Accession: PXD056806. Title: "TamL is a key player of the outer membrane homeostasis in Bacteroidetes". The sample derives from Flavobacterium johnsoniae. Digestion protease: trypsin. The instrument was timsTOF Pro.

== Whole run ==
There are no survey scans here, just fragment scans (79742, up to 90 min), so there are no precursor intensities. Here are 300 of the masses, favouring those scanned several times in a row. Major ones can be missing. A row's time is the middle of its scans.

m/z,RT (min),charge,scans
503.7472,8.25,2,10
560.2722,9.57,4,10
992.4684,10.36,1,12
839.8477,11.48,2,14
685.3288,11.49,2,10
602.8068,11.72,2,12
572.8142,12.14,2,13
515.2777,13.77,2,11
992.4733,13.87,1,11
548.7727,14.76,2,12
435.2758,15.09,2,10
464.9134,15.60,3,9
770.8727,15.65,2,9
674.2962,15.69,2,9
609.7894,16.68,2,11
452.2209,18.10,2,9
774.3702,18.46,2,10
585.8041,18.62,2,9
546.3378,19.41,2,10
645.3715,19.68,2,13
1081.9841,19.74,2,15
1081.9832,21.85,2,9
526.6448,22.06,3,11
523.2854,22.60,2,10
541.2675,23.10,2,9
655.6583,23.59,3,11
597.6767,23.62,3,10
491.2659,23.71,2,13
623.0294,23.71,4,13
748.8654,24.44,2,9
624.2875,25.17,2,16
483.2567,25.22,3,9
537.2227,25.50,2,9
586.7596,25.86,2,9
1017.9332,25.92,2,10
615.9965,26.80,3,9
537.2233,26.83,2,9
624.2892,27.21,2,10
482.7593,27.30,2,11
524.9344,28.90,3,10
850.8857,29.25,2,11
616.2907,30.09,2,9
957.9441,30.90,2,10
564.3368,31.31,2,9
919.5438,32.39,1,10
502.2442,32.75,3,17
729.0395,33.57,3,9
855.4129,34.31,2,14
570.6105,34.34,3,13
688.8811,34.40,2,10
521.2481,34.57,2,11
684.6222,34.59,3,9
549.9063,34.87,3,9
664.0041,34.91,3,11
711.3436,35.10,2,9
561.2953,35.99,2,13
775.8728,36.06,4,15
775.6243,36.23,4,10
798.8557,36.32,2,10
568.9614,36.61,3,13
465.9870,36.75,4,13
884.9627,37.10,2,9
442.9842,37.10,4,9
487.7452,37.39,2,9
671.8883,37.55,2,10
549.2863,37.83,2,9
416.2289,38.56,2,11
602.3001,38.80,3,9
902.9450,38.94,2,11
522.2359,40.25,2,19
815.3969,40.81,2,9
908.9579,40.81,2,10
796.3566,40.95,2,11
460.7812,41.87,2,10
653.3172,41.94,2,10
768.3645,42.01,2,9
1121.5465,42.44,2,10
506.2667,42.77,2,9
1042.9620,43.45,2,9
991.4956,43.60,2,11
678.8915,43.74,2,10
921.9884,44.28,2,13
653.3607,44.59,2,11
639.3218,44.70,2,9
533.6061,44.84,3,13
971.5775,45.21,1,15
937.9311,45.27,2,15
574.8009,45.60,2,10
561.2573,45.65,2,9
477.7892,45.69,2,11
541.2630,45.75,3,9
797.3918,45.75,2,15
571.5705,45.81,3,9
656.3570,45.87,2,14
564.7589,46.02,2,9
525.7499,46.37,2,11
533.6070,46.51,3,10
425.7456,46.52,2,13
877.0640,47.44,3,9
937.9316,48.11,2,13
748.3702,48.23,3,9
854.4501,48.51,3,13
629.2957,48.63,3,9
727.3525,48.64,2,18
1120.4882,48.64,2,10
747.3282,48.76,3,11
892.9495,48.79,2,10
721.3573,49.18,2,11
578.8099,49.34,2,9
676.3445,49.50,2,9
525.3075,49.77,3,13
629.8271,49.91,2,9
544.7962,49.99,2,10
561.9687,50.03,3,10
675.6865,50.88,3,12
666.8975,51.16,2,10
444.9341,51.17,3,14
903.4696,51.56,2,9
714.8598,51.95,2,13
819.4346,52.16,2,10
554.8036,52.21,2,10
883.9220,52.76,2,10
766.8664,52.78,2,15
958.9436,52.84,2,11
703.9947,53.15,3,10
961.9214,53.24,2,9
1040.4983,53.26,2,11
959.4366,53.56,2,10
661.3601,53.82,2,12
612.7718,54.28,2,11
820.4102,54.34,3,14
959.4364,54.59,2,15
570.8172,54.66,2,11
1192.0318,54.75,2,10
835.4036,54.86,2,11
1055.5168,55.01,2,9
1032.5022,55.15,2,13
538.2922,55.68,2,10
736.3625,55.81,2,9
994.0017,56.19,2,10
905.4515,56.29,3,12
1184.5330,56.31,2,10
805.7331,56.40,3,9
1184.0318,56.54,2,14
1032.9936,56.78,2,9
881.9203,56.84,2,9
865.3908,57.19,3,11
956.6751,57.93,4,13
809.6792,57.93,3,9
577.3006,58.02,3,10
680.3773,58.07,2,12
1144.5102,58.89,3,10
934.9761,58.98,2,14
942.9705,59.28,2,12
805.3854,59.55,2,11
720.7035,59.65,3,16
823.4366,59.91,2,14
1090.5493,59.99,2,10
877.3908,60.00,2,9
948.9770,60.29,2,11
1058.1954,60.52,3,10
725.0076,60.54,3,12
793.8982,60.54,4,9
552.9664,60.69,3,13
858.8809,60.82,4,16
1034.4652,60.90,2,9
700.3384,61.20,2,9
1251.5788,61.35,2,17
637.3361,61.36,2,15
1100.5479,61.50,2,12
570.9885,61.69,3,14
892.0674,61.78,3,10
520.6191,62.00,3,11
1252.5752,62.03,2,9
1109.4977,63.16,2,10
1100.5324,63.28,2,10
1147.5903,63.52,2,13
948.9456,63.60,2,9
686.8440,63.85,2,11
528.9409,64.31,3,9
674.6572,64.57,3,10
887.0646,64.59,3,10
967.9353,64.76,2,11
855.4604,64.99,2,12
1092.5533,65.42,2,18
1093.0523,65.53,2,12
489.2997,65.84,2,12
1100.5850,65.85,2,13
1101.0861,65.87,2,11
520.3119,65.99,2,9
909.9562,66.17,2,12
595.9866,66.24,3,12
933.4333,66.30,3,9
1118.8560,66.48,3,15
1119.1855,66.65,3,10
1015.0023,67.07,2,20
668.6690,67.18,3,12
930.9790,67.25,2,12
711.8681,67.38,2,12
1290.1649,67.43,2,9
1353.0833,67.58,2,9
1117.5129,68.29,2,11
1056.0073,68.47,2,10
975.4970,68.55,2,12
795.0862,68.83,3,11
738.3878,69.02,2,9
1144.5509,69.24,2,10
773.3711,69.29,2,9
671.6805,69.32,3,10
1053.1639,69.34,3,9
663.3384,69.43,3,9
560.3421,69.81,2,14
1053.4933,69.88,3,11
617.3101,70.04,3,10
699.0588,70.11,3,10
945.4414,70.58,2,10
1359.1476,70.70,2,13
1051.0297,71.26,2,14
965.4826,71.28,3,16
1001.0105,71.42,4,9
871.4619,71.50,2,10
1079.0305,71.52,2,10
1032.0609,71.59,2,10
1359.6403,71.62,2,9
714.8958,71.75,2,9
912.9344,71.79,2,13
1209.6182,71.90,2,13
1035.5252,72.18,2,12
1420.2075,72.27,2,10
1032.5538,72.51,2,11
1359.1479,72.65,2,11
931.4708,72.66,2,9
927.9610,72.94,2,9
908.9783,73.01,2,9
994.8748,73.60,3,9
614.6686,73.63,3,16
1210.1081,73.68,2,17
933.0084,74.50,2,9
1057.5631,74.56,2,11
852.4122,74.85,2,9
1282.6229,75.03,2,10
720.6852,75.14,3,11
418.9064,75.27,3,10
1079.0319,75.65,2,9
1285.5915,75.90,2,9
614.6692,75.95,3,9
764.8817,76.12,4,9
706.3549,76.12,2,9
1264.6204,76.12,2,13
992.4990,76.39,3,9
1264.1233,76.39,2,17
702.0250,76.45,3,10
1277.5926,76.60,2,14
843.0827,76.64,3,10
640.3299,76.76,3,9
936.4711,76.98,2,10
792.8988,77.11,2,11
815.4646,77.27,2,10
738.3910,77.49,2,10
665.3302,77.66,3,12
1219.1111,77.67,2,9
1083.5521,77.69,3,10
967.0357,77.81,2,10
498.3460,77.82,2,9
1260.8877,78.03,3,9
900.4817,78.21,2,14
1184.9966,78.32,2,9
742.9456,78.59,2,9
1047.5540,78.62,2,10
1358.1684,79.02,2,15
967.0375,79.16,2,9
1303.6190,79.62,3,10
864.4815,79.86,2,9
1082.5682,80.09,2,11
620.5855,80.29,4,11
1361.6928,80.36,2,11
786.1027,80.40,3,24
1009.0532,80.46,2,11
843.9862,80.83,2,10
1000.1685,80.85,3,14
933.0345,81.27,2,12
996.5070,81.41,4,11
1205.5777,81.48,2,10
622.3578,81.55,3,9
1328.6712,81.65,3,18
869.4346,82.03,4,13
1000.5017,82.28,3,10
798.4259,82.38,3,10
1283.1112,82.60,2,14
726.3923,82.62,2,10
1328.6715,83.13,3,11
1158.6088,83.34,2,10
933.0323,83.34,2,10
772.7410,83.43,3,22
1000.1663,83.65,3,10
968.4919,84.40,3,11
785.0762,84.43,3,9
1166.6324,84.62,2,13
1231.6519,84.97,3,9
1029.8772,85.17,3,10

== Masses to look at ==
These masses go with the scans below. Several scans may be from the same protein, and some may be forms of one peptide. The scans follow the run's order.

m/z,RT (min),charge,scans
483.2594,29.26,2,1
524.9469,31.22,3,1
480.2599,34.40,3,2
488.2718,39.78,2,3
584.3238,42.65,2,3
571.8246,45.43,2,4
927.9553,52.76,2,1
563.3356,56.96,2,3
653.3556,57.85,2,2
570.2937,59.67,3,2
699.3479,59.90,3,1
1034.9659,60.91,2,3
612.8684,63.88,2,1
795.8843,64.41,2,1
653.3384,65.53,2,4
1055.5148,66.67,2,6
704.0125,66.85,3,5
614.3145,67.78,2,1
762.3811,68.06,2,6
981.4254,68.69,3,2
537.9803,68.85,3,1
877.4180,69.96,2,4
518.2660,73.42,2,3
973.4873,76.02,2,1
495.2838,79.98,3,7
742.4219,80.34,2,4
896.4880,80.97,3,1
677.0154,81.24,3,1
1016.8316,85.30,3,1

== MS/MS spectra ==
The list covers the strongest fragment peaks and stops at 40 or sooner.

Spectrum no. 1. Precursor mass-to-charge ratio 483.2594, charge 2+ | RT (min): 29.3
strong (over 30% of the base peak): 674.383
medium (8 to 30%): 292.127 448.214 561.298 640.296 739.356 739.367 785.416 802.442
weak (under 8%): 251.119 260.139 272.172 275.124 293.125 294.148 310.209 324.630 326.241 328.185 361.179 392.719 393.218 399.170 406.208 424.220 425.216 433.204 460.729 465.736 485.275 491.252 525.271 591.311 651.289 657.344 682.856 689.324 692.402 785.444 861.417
Ion assignments:
361.179: y3
448.214: y4
561.298: y5
674.383: y6
802.442: y7
292.127: b2
657.344: y6-NH3
785.416: y7-NH3
392.719: y7-H2O^2
Top hit: YQLISGER - 99%
Protein: Chromosome partitioning protein, ParB family (SAMN05444388_103186, A0A1M7DPR8)

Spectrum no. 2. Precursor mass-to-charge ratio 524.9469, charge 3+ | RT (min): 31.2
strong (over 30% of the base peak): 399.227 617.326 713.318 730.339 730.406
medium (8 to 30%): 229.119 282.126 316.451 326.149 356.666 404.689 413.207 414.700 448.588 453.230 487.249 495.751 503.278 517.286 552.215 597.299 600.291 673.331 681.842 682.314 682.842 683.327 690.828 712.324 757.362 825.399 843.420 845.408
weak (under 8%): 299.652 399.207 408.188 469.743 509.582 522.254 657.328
Ion assignments: none
Top hit: unidentified

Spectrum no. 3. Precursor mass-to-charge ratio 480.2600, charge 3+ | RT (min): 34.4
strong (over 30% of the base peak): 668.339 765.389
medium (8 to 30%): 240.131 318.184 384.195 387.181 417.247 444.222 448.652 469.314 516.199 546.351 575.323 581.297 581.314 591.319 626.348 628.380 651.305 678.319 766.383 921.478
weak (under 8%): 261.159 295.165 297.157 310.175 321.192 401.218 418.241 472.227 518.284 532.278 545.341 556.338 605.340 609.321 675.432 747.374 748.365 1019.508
Ion assignments:
418.241: y3
668.339: y5
765.389: y6
921.478: y8
591.319: y10^2
575.323: b5
401.218: y3-NH3
651.305: y5-NH3
747.374: y6-H2O
748.365: y6-NH3
261.159: int. FL
318.184: int. FLG
417.247: int. FLGV
Top hit: EKFLGVPSYKDR - 99%
Protein: Quinol:cytochrome c oxidoreductase monoheme cytochrome subunit (SAMN05444388_101277, A0A1M6RCA4)

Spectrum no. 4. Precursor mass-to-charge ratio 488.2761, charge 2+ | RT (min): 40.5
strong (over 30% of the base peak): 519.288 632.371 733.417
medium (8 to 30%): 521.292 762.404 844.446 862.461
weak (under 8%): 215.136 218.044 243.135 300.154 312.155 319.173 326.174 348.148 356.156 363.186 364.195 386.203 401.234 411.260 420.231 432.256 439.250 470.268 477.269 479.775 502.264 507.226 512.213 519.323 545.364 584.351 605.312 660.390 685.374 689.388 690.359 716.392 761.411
Ion assignments:
319.173: y3
432.256: y4
519.288: y5
632.371: y6
733.417: y7
862.461: y8
243.135: b2
502.264: y5-NH3
716.392: y7-NH3
844.446: y8-H2O
326.174: b3-H2O
Top hit: IETISLSGR - 99%
Protein: NADH-quinone oxidoreductase subunit I (nuoI, A0A1M5H5T6)

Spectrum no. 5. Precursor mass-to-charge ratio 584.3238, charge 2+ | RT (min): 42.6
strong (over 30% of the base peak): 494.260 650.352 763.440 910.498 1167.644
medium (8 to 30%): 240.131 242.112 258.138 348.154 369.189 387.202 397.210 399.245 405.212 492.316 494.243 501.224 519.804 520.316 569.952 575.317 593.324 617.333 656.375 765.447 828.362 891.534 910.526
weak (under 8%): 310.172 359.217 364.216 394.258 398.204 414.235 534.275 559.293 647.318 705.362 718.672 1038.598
Compared with scan 3, the neutral mass is about 271.13 Da lighter. Shared peaks include that scan's b5. Shifted by that mass: scan 3's y5 to 397.210 (y3 here), y6 to 494.260 (y4 here), y8 to 650.352 (y6 here).
Ion assignments:
310.172: y2
397.210: y3
494.260: y4
593.324: y5
650.352: y6
763.440: y7
910.498: y8
1038.598: y9
519.804: y9^2
405.212: b3
575.317: b5
240.131: b2-H2O
387.202: b3-H2O
656.375: b6-H2O
1167.644: prec
348.154: int. PSY
Top hit: EKFLGVPSYK - 99%
Protein: Quinol:cytochrome c oxidoreductase monoheme cytochrome subunit (SAMN05444388_101277, A0A1M6RCA4)

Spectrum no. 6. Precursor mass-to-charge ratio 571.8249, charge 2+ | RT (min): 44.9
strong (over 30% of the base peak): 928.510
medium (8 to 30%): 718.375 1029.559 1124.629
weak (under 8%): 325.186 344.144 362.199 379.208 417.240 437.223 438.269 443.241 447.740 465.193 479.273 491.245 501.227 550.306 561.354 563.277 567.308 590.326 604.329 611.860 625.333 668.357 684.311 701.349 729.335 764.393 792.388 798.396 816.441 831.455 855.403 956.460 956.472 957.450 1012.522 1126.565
Ion assignments:
362.199: y3
491.245: y4
604.329: y5
718.375: y6
831.455: y7
928.510: y8
1029.559: y9
701.349: y6-NH3
1012.522: y9-NH3
325.186: int. PLN
438.269: int. PLNI
668.357: int. PLNIET
Top hit: LTPLNIETNK - 99%
Protein: Small ribosomal subunit protein bS18 (rpsR, A5FE76)

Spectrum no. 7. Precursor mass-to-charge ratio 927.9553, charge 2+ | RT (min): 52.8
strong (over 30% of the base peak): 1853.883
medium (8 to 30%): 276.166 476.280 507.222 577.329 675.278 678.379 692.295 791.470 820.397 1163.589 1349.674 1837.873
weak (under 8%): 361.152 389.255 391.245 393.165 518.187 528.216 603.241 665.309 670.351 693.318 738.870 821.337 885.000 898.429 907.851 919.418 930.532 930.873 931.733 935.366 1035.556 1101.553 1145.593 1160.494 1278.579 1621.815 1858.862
Ion assignments:
276.166: y2
389.255: y3
476.280: y4
577.329: y5
678.379: y6
791.470: y7
1163.589: y10
738.870: y13^2
820.397: y14^2
507.222: b4
692.295: b6
821.337: b7
1278.579: b11
1145.593: y10-H2O
361.152: b3-H2O
603.241: b5-H2O
675.278: b6-NH3
1160.494: b10-NH3
919.418: prec-NH3^2
Top hit: NTYQNAEDQLTTSITR - 90%
Protein: Beta-glucuronidase (Fjoh_4198, A5FC62)

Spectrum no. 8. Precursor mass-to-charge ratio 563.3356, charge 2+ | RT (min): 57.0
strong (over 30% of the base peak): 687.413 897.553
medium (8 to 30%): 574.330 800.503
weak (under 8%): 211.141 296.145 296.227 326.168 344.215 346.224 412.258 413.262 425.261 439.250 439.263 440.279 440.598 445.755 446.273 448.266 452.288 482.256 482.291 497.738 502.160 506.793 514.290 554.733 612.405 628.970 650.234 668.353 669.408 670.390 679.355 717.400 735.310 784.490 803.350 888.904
Ion assignments:
446.273: y4
574.330: y5
687.413: y6
344.215: y6^2
800.503: y7
897.553: y8
506.793: y9^2
326.168: b3
439.250: b4
669.408: y6-H2O
670.390: y6-NH3
440.279: y8-H2O^2
452.288: int. PIIQ
Top hit: LDPIIQTGIR - 99%
Protein: Chromosome partitioning protein, ParB family (SAMN05444388_103186, A0A1M7DPR8)

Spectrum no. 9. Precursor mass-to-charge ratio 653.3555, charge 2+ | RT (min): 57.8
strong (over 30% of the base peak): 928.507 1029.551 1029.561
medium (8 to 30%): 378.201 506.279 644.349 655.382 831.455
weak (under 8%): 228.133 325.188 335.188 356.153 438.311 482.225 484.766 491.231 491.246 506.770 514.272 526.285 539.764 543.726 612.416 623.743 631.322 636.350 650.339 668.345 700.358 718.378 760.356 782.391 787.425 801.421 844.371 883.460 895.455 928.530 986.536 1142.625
Against scan 6, this peptide measures about 163.06 Da heavier. Shared peaks include scan 6's y4, y6, y7, y8 and y9.
Ion assignments:
491.246: y4
718.378: y6
831.455: y7
928.507: y8
1029.561: y9
1142.625: y10
378.201: b3
700.358: y6-H2O
506.279: y9-H2O^2
506.770: y9-NH3^2
644.349: prec-H2O^2
228.133: int. LN
325.188: int. PLN
Top hit: YLTPLNIETNK - 99%
Protein: Small ribosomal subunit protein bS18 (rpsR, A5FE76)

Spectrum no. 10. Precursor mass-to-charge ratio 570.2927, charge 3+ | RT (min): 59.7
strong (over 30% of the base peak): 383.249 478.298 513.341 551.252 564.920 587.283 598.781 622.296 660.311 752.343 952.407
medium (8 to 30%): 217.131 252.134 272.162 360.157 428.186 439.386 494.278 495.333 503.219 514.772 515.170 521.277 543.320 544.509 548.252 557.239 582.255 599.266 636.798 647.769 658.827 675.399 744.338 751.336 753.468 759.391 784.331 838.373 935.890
Ion assignments:
551.252: y4
622.296: y5
751.336: y6
838.373: y7
952.407: y8
598.781: y10^2
513.341: b5
495.333: b5-H2O
Top hit: GKITIPFNSEADFNR - 90%
Protein: Chromosome partitioning protein, ParB family (SAMN05444388_103186, A0A1M7DPR8)

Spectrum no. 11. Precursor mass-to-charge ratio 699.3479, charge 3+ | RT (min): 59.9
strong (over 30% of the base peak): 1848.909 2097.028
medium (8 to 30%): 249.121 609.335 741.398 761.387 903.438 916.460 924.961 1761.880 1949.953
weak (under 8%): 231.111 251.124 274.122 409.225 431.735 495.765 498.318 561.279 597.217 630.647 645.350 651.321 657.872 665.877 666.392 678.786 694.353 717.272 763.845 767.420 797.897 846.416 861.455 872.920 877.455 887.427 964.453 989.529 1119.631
Ion assignments: none
Top hit: unidentified

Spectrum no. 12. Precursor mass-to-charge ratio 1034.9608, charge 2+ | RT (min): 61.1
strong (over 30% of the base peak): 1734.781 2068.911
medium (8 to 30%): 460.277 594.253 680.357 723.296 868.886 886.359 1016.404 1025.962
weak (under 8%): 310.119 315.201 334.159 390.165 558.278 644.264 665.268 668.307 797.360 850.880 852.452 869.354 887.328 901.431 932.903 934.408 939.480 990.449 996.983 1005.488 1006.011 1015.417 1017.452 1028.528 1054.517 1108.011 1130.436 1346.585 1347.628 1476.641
Ion assignments:
460.277: y4
680.357: y6
852.452: y8
939.480: y9
1054.517: y10
1346.585: y12
932.903: y16^2
594.253: b5
723.296: b6
886.359: b7
1015.417: b8
1130.436: b9
1025.962: prec-H2O^2
2068.911: prec
390.165: int. EPY
Top hit: GFEPYEYEN[Deamidated]STAGYELAK - 65% or GFEPYEYENSTAGYELAK with an M+1 precursor - 35%
A deamidated peptide is hard to tell from a heavier isotope of the unmodified one.
Protein: Quinol:cytochrome c oxidoreductase monoheme cytochrome subunit (SAMN05444388_101277, A0A1M6RCA4)

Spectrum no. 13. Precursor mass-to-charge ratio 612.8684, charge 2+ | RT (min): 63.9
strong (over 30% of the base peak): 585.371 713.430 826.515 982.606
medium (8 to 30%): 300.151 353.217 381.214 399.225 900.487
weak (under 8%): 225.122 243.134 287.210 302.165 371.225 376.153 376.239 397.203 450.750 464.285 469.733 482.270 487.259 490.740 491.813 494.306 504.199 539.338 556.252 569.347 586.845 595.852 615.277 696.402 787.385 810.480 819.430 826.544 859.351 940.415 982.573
Ion assignments:
585.371: y5
713.430: y6
826.515: y7
982.606: y9
243.134: b2
399.225: b4
696.402: y6-NH3
539.338: y10-H2O^2
225.122: b2-H2O
381.214: b4-H2O
Top hit: ELGVIQPITVR - 99%
Protein: Chromosome partitioning protein, ParB family (SAMN05444388_103186, A0A1M7DPR8)

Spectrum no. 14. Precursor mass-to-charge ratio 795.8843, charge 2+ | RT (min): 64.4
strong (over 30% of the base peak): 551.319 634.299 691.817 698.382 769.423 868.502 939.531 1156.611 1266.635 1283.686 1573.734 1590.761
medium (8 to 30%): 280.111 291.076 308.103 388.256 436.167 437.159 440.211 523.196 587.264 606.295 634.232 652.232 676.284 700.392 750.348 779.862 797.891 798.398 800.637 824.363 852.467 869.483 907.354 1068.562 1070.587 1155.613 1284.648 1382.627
Ion assignments:
388.256: y3
551.319: y4
698.382: y5
769.423: y6
868.502: y7
939.531: y8
1068.562: y9
1155.613: y10
1283.686: y11
308.103: b2
436.167: b3
523.196: b4
652.232: b5
1266.635: y11-NH3
634.232: b5-H2O
280.111: a2
1590.761: prec
Top hit: FC[Carbamidomethyl]QSEAVAFYLQK - 99%
Protein: Uroporphyrinogen-III synthase (SAMN05444388_11178, A0A1M7EYF5)

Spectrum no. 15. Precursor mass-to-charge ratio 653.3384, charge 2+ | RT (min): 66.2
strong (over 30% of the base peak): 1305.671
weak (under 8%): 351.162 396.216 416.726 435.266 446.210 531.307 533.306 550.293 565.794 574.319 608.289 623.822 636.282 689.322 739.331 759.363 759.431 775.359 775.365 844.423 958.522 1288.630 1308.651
Ion assignments:
531.307: y4
775.365: b6
1305.671: prec
Top hit: NRLEFDLGWR - 60%
Protein: Outer membrane protein beta-barrel domain-containing protein (SAMN05444388_10248, A0A1M5ICY0), if the peptide is right

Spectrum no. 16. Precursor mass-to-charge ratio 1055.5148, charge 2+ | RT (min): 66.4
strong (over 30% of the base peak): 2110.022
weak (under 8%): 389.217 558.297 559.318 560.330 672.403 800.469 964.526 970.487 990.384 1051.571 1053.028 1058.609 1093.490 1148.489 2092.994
Ion assignments:
389.217: y3
559.318: y5
672.403: y6
800.469: y7
2110.022: prec
Top hit: LGDNNGFGGEVSYQLGLNQK - 60%
Protein: Outer membrane protein beta-barrel domain-containing protein (SAMN05444388_10248, A0A1M5ICY0), if the peptide is right

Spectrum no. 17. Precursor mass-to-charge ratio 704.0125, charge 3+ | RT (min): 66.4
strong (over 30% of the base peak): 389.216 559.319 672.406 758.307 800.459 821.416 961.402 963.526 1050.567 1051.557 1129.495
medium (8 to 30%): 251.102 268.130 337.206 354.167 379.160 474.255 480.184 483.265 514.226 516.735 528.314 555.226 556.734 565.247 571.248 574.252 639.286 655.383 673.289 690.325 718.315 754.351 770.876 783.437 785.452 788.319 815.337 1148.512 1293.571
Ion assignments:
389.216: y3
559.319: y5
672.406: y6
800.459: y7
963.526: y8
1050.567: y9
514.226: b5
571.248: b6
718.315: b7
961.402: b10
655.383: y6-NH3
783.437: y7-NH3
268.130: b3-H2O
758.307: b8-NH3
815.337: b9-NH3
1129.495: b12-H2O
690.325: a7
251.102: int. SY
379.160: int. SYQ
Top hit: LGDNNGFGGEVSYQLGLNQK - 99%
Protein: Outer membrane protein beta-barrel domain-containing protein (SAMN05444388_10248, A0A1M5ICY0)

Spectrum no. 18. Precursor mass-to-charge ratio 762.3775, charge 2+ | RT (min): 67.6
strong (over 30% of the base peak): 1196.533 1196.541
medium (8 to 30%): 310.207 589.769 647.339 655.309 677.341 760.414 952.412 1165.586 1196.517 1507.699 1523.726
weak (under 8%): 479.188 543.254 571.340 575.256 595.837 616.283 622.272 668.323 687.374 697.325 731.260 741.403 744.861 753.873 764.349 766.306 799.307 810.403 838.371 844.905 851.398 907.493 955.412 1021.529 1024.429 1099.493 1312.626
Ion assignments:
838.371: y7
952.412: y8
1099.493: y9
1196.533: y10
655.309: y11^2
589.769: y10-H2O^2
697.325: y12-NH3^2
310.207: b3-H2O
753.873: prec-NH3^2
Top hit: ITIPFNSEADFNR - 90%
Protein: Chromosome partitioning protein, ParB family (SAMN05444388_103186, A0A1M7DPR8)

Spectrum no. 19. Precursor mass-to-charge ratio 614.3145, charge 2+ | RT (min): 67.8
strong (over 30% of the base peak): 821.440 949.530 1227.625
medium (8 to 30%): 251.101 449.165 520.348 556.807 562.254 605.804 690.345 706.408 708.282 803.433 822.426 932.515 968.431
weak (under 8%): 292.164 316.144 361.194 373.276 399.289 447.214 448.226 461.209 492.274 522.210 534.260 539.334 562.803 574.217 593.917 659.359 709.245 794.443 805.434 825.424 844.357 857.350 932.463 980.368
Ion assignments:
373.276: y3
520.348: y4
706.408: y6
821.440: y7
949.530: y8
556.807: y9^2
522.210: b4
708.282: b6
968.431: b8
803.433: y7-H2O
932.515: y8-NH3
251.101: a2
605.804: prec-NH3^2
1227.625: prec
292.164: int. YK
449.165: int. DADF
Top hit: DYKDADFLLK - 99%
Protein: Small ribosomal subunit protein bS18 (rpsR, A5FE76)

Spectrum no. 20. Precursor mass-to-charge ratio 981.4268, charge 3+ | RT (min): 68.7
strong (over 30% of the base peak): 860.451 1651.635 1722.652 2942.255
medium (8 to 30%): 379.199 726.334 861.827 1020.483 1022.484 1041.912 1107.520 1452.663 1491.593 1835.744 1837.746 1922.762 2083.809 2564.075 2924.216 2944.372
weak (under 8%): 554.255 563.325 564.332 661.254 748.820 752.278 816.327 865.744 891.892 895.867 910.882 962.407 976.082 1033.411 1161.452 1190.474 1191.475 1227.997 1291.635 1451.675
Ion assignments:
379.199: y3
563.325: y5
860.451: y8
1020.483: y9
1107.520: y10
554.255: y10^2
1291.635: y12
1451.675: y13
726.334: y13^2
1161.452: b10
661.254: b11^2
1491.593: b13
1651.635: b14
1722.652: b15
861.827: b15^2
1835.744: b16
1922.762: b17
1041.912: b18^2
1190.474: b21^2
2564.075: b23
1033.411: b18-NH3^2
2942.255: prec
Top hit: DEQGRENC[Carbamidomethyl]TAC[Carbamidomethyl]GLC[Carbamidomethyl]ALSC[Carbamidomethyl]PAEAITMK - 90%
Protein: NADH-quinone oxidoreductase subunit I (nuoI, A0A1M5H5T6)

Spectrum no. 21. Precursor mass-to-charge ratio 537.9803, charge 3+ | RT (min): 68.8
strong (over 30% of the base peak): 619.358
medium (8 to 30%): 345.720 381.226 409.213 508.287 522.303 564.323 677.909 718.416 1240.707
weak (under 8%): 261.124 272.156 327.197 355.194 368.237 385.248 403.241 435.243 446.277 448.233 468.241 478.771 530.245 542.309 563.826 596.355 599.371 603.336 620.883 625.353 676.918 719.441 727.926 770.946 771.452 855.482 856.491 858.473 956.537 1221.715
Ion assignments:
522.303: y4
619.358: y5
718.416: y6
855.482: y7
956.537: y8
478.771: y8^2
563.826: y10^2
676.918: y12^2
770.946: y14^2
1221.715: y11-H2O
355.194: b4-H2O
385.248: int. TLIG
771.452: y14^2 isotope
Top hit: ASTLIGLTHVPAYIR - 99%
Protein: Chromosome partitioning protein, ParB family (SAMN05444388_103186, A0A1M7DPR8)

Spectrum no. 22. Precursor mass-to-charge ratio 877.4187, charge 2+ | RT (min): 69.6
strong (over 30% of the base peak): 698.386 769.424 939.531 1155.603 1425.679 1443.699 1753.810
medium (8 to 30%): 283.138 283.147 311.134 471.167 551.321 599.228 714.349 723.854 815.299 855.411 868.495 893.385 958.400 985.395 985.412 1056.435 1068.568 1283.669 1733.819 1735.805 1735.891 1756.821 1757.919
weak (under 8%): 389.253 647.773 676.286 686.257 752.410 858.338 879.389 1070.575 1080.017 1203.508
Against scan 14, the neutral mass is about 163.07 Da heavier. Recurring here: that scan's y4, y5, y6, y7, y8, y9, y10 and y11. Shifted by that mass: scan 14's b2 to 471.167 (b3 here), b3 to 599.228 (b4 here), b4 to 686.257 (b5 here), b5 to 815.299 (b6 here).
Ion assignments:
551.321: y4
698.386: y5
769.424: y6
868.495: y7
939.531: y8
1068.568: y9
1155.603: y10
1283.669: y11
1443.699: y12
311.134: b2
471.167: b3
599.228: b4
686.257: b5
815.299: b6
985.412: b8
1056.435: b9
1203.508: b10
752.410: y6-NH3
1425.679: y12-H2O
283.147: a2
Top hit: YFC[Carbamidomethyl]QSEAVAFYLQK - 99%
Protein: Uroporphyrinogen-III synthase (SAMN05444388_11178, A0A1M7EYF5)

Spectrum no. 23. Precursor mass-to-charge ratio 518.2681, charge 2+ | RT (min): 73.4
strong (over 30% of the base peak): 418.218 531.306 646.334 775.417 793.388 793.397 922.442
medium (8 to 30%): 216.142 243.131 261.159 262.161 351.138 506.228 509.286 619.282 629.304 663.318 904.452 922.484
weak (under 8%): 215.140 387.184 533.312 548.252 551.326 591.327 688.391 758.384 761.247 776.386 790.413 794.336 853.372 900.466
Ion assignments:
418.218: y3
531.306: y4
646.334: y5
793.397: y6
922.442: y7
243.131: b2
629.304: y5-NH3
776.386: y6-NH3
215.140: a2
Top hit: LEFDLGWR - 99%
Protein: Outer membrane protein beta-barrel domain-containing protein (SAMN05444388_10248, A0A1M5ICY0)

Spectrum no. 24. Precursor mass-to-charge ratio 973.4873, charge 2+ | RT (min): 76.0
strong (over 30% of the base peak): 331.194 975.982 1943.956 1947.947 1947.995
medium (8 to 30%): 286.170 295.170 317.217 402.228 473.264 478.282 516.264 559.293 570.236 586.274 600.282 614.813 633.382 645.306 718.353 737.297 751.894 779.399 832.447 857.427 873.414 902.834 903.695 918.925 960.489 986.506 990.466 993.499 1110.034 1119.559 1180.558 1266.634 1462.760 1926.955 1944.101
Ion assignments:
331.194: y3
402.228: y4
473.264: y5
718.353: y7
960.489: y9
516.264: b5
645.306: b6
873.414: b8
986.506: b9
Top hit: VVSTEEDLIELMNAAPSK - 90%
Protein: Mannonate dehydratase (uxuA, A5FC71)

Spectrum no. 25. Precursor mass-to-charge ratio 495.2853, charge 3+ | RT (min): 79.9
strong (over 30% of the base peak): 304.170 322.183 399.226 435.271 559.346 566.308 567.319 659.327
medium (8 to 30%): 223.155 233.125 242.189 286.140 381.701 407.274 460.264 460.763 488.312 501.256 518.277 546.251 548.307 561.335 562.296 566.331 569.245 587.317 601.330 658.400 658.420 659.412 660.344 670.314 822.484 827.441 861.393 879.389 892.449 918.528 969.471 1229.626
Ion assignments:
488.312: y4
559.346: y5
658.420: y6
918.528: y8
322.183: b3
435.271: b4
566.308: b5
548.307: b5-H2O
223.155: a2
407.274: a4
286.140: int. VAD
399.226: int. VADL
546.251: int. PYVAD
Top hit: HLALMPYVADLLK - 99%
Protein: Small ribosomal subunit protein bS18 (rpsR, A5FE76)

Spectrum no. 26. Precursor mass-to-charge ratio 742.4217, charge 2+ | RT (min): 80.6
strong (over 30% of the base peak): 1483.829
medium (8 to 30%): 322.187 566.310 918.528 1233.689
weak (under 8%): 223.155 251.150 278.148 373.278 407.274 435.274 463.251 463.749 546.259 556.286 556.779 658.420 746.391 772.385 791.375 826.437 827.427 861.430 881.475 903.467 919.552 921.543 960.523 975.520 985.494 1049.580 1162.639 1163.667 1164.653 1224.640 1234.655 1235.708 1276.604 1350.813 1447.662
The same neutral mass as scan 25, at another charge. Shared peaks include scan 25's b3, b4, b5, y6 and y8.
Ion assignments:
373.278: y3
658.420: y6
918.528: y8
1049.580: y9
1162.639: y10
1233.689: y11
251.150: b2
322.187: b3
435.274: b4
566.310: b5
826.437: b7
463.251: b8^2
556.286: b10^2
1224.640: b11
223.155: a2
407.274: a4
1483.829: prec
546.259: int. PYVAD
463.749: b8^2 isotope
Top hit: HLALMPYVADLLK - 99%
Protein: Small ribosomal subunit protein bS18 (rpsR, A5FE76)

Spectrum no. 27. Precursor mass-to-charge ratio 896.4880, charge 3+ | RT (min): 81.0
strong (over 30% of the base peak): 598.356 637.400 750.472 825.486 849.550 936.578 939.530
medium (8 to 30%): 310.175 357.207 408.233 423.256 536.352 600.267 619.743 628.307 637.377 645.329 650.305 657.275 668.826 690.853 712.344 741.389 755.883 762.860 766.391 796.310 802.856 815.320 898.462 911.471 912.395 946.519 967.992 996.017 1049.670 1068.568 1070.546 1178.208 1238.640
Ion assignments:
310.175: y2
423.256: y3
536.352: y4
637.400: y5
750.472: y6
849.550: y7
936.578: y8
1049.670: y9
996.017: y18^2
357.207: b4
598.356: b6
825.486: b8
939.530: b9
Top hit: VLGSIQVQNPETGGEEISVLTLIYK - 99%
Protein: Predicted acyltransferase (SAMN05444388_102382, A0A1M5J5B7)

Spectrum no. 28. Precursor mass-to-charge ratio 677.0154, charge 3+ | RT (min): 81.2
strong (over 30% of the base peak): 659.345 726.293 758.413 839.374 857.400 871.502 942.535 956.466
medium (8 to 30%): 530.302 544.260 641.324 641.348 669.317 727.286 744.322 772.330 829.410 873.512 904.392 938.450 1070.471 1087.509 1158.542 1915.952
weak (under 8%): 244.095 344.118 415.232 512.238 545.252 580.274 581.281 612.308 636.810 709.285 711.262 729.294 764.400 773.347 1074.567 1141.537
Ion assignments:
530.302: y4
659.345: y5
758.413: y6
871.502: y7
942.535: y8
1915.952: y17
744.322: b7
857.400: b8
956.466: b9
1087.509: b10
1158.542: b11
727.286: b7-NH3
938.450: b9-H2O
1070.471: b10-NH3
344.118: int. NDN
Top hit: IANDNESLVMALVENIQR - 99%
Protein: Chromosome partitioning protein, ParB family (SAMN05444388_103186, A0A1M7DPR8)

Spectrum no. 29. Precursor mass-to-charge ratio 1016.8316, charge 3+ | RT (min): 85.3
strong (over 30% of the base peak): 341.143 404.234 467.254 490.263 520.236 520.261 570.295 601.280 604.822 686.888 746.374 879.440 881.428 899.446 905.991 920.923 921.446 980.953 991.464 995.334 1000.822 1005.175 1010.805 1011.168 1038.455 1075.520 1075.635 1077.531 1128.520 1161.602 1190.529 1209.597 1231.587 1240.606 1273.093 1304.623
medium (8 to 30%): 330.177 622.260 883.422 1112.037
Ion assignments:
490.263: y4
746.374: y6
991.464: y8
920.923: y15^2
1075.520: y18^2
570.295: b5
899.446: b8
1231.587: y21-NH3^2
881.428: b8-H2O
1011.168: prec-NH3^3
520.261: int. VIFC[Carbamidomethyl]
Top hit: DLNVQTDIPVIFC[Carbamidomethyl]VLTDNNMQQSIDR - 60%
Protein: 6,7-dimethyl-8-ribityllumazine synthase (ribH, A5FNH3), if the peptide is right

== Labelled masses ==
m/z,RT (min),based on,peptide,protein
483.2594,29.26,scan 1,YQLISGER,"Chromosome partitioning protein, ParB family (A0A1M7DPR8)"
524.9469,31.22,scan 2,unknown,-
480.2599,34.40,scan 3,EKFLGVPSYKDR,Quinol:cytochrome c oxidoreductase monoheme cytochrome subunit (A0A1M6RCA4)
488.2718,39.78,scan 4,IETISLSGR,nuoI
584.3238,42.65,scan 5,EKFLGVPSYK,Quinol:cytochrome c oxidoreductase monoheme cytochrome subunit (A0A1M6RCA4)
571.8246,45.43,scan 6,LTPLNIETNK,rpsR
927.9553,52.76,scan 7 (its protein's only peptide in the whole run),NTYQNAEDQLTTSITR,Beta-glucuronidase (A5FC62) (rests on one peptide)
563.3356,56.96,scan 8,LDPIIQTGIR,"Chromosome partitioning protein, ParB family (A0A1M7DPR8)"
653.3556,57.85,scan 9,YLTPLNIETNK,rpsR
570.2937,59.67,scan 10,GKITIPFNSEADFNR,"Chromosome partitioning protein, ParB family (A0A1M7DPR8)"
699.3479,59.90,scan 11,unknown,-
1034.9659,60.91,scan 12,GFEPYEYEN[Deamidated]STAGYELAK (uncertain),Quinol:cytochrome c oxidoreductase monoheme cytochrome subunit (A0A1M6RCA4)
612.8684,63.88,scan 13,ELGVIQPITVR,"Chromosome partitioning protein, ParB family (A0A1M7DPR8)"
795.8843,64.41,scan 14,FC[Carbamidomethyl]QSEAVAFYLQK,Uroporphyrinogen-III synthase (A0A1M7EYF5)
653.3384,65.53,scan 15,NRLEFDLGWR (uncertain),"Outer membrane protein beta-barrel domain-containing protein (A0A1M5ICY0), if the peptide is right"
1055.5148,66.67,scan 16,LGDNNGFGGEVSYQLGLNQK (uncertain),"Outer membrane protein beta-barrel domain-containing protein (A0A1M5ICY0), if the peptide is right"
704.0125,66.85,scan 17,LGDNNGFGGEVSYQLGLNQK,Outer membrane protein beta-barrel domain-containing protein (A0A1M5ICY0)
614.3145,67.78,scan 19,DYKDADFLLK,rpsR
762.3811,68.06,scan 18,ITIPFNSEADFNR,"Chromosome partitioning protein, ParB family (A0A1M7DPR8)"
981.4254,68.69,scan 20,DEQGRENC[Carbamidomethyl]TAC[Carbamidomethyl]GLC[Carbamidomethyl]ALSC[Carbamidomethyl]PAEAITMK,nuoI
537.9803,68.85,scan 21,ASTLIGLTHVPAYIR,"Chromosome partitioning protein, ParB family (A0A1M7DPR8)"
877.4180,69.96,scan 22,YFC[Carbamidomethyl]QSEAVAFYLQK,Uroporphyrinogen-III synthase (A0A1M7EYF5)
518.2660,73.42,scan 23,LEFDLGWR,Outer membrane protein beta-barrel domain-containing protein (A0A1M5ICY0)
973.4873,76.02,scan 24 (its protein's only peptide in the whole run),VVSTEEDLIELMNAAPSK,uxuA (rests on one peptide)
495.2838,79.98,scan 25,HLALMPYVADLLK,rpsR
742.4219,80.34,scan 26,HLALMPYVADLLK,rpsR
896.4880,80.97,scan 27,VLGSIQVQNPETGGEEISVLTLIYK,Predicted acyltransferase (A0A1M5J5B7)
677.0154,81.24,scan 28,IANDNESLVMALVENIQR,"Chromosome partitioning protein, ParB family (A0A1M7DPR8)"
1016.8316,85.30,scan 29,DLNVQTDIPVIFC[Carbamidomethyl]VLTDNNMQQSIDR (uncertain),"ribH, if the peptide is right"

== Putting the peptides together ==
- Scans 1, 8, 10, 13, 18, 21 and 28: 7 peptides of Chromosome partitioning protein, ParB family (SAMN05444388_103186, A0A1M7DPR8). These scans cover residues 73-83, 90-97, 101-133, 179-188 and 281-295 of its 302 residues.
- Scans 3, 5 and 12: 3 peptides of Quinol:cytochrome c oxidoreductase monoheme cytochrome subunit (SAMN05444388_101277, A0A1M6RCA4). These scans cover residues 66-83 and 126-137 of its 181 residues.
- Scans 4 and 20: 2 peptides of NADH-quinone oxidoreductase subunit I (nuoI, A0A1M5H5T6). These scans cover residues 3-11 and 71-96 of its 181 residues.
- Scans 6, 9, 19, 25 and 26: 4 peptides of Small ribosomal subunit protein bS18 (rpsR, A5FE76). These scans cover residues 18-28, 44-53 and 86-98 of its 98 residues.
- Scans 14 and 22: 2 peptides of Uroporphyrinogen-III synthase (SAMN05444388_11178, A0A1M7EYF5). These scans cover residues 88-101 of its 249 residues.
- Scans 17 and 23: 2 peptides of Outer membrane protein beta-barrel domain-containing protein (SAMN05444388_10248, A0A1M5ICY0). These scans cover residues 32-51 and 54-61 of its 165 residues. Scans 15 and 16 may belong here too.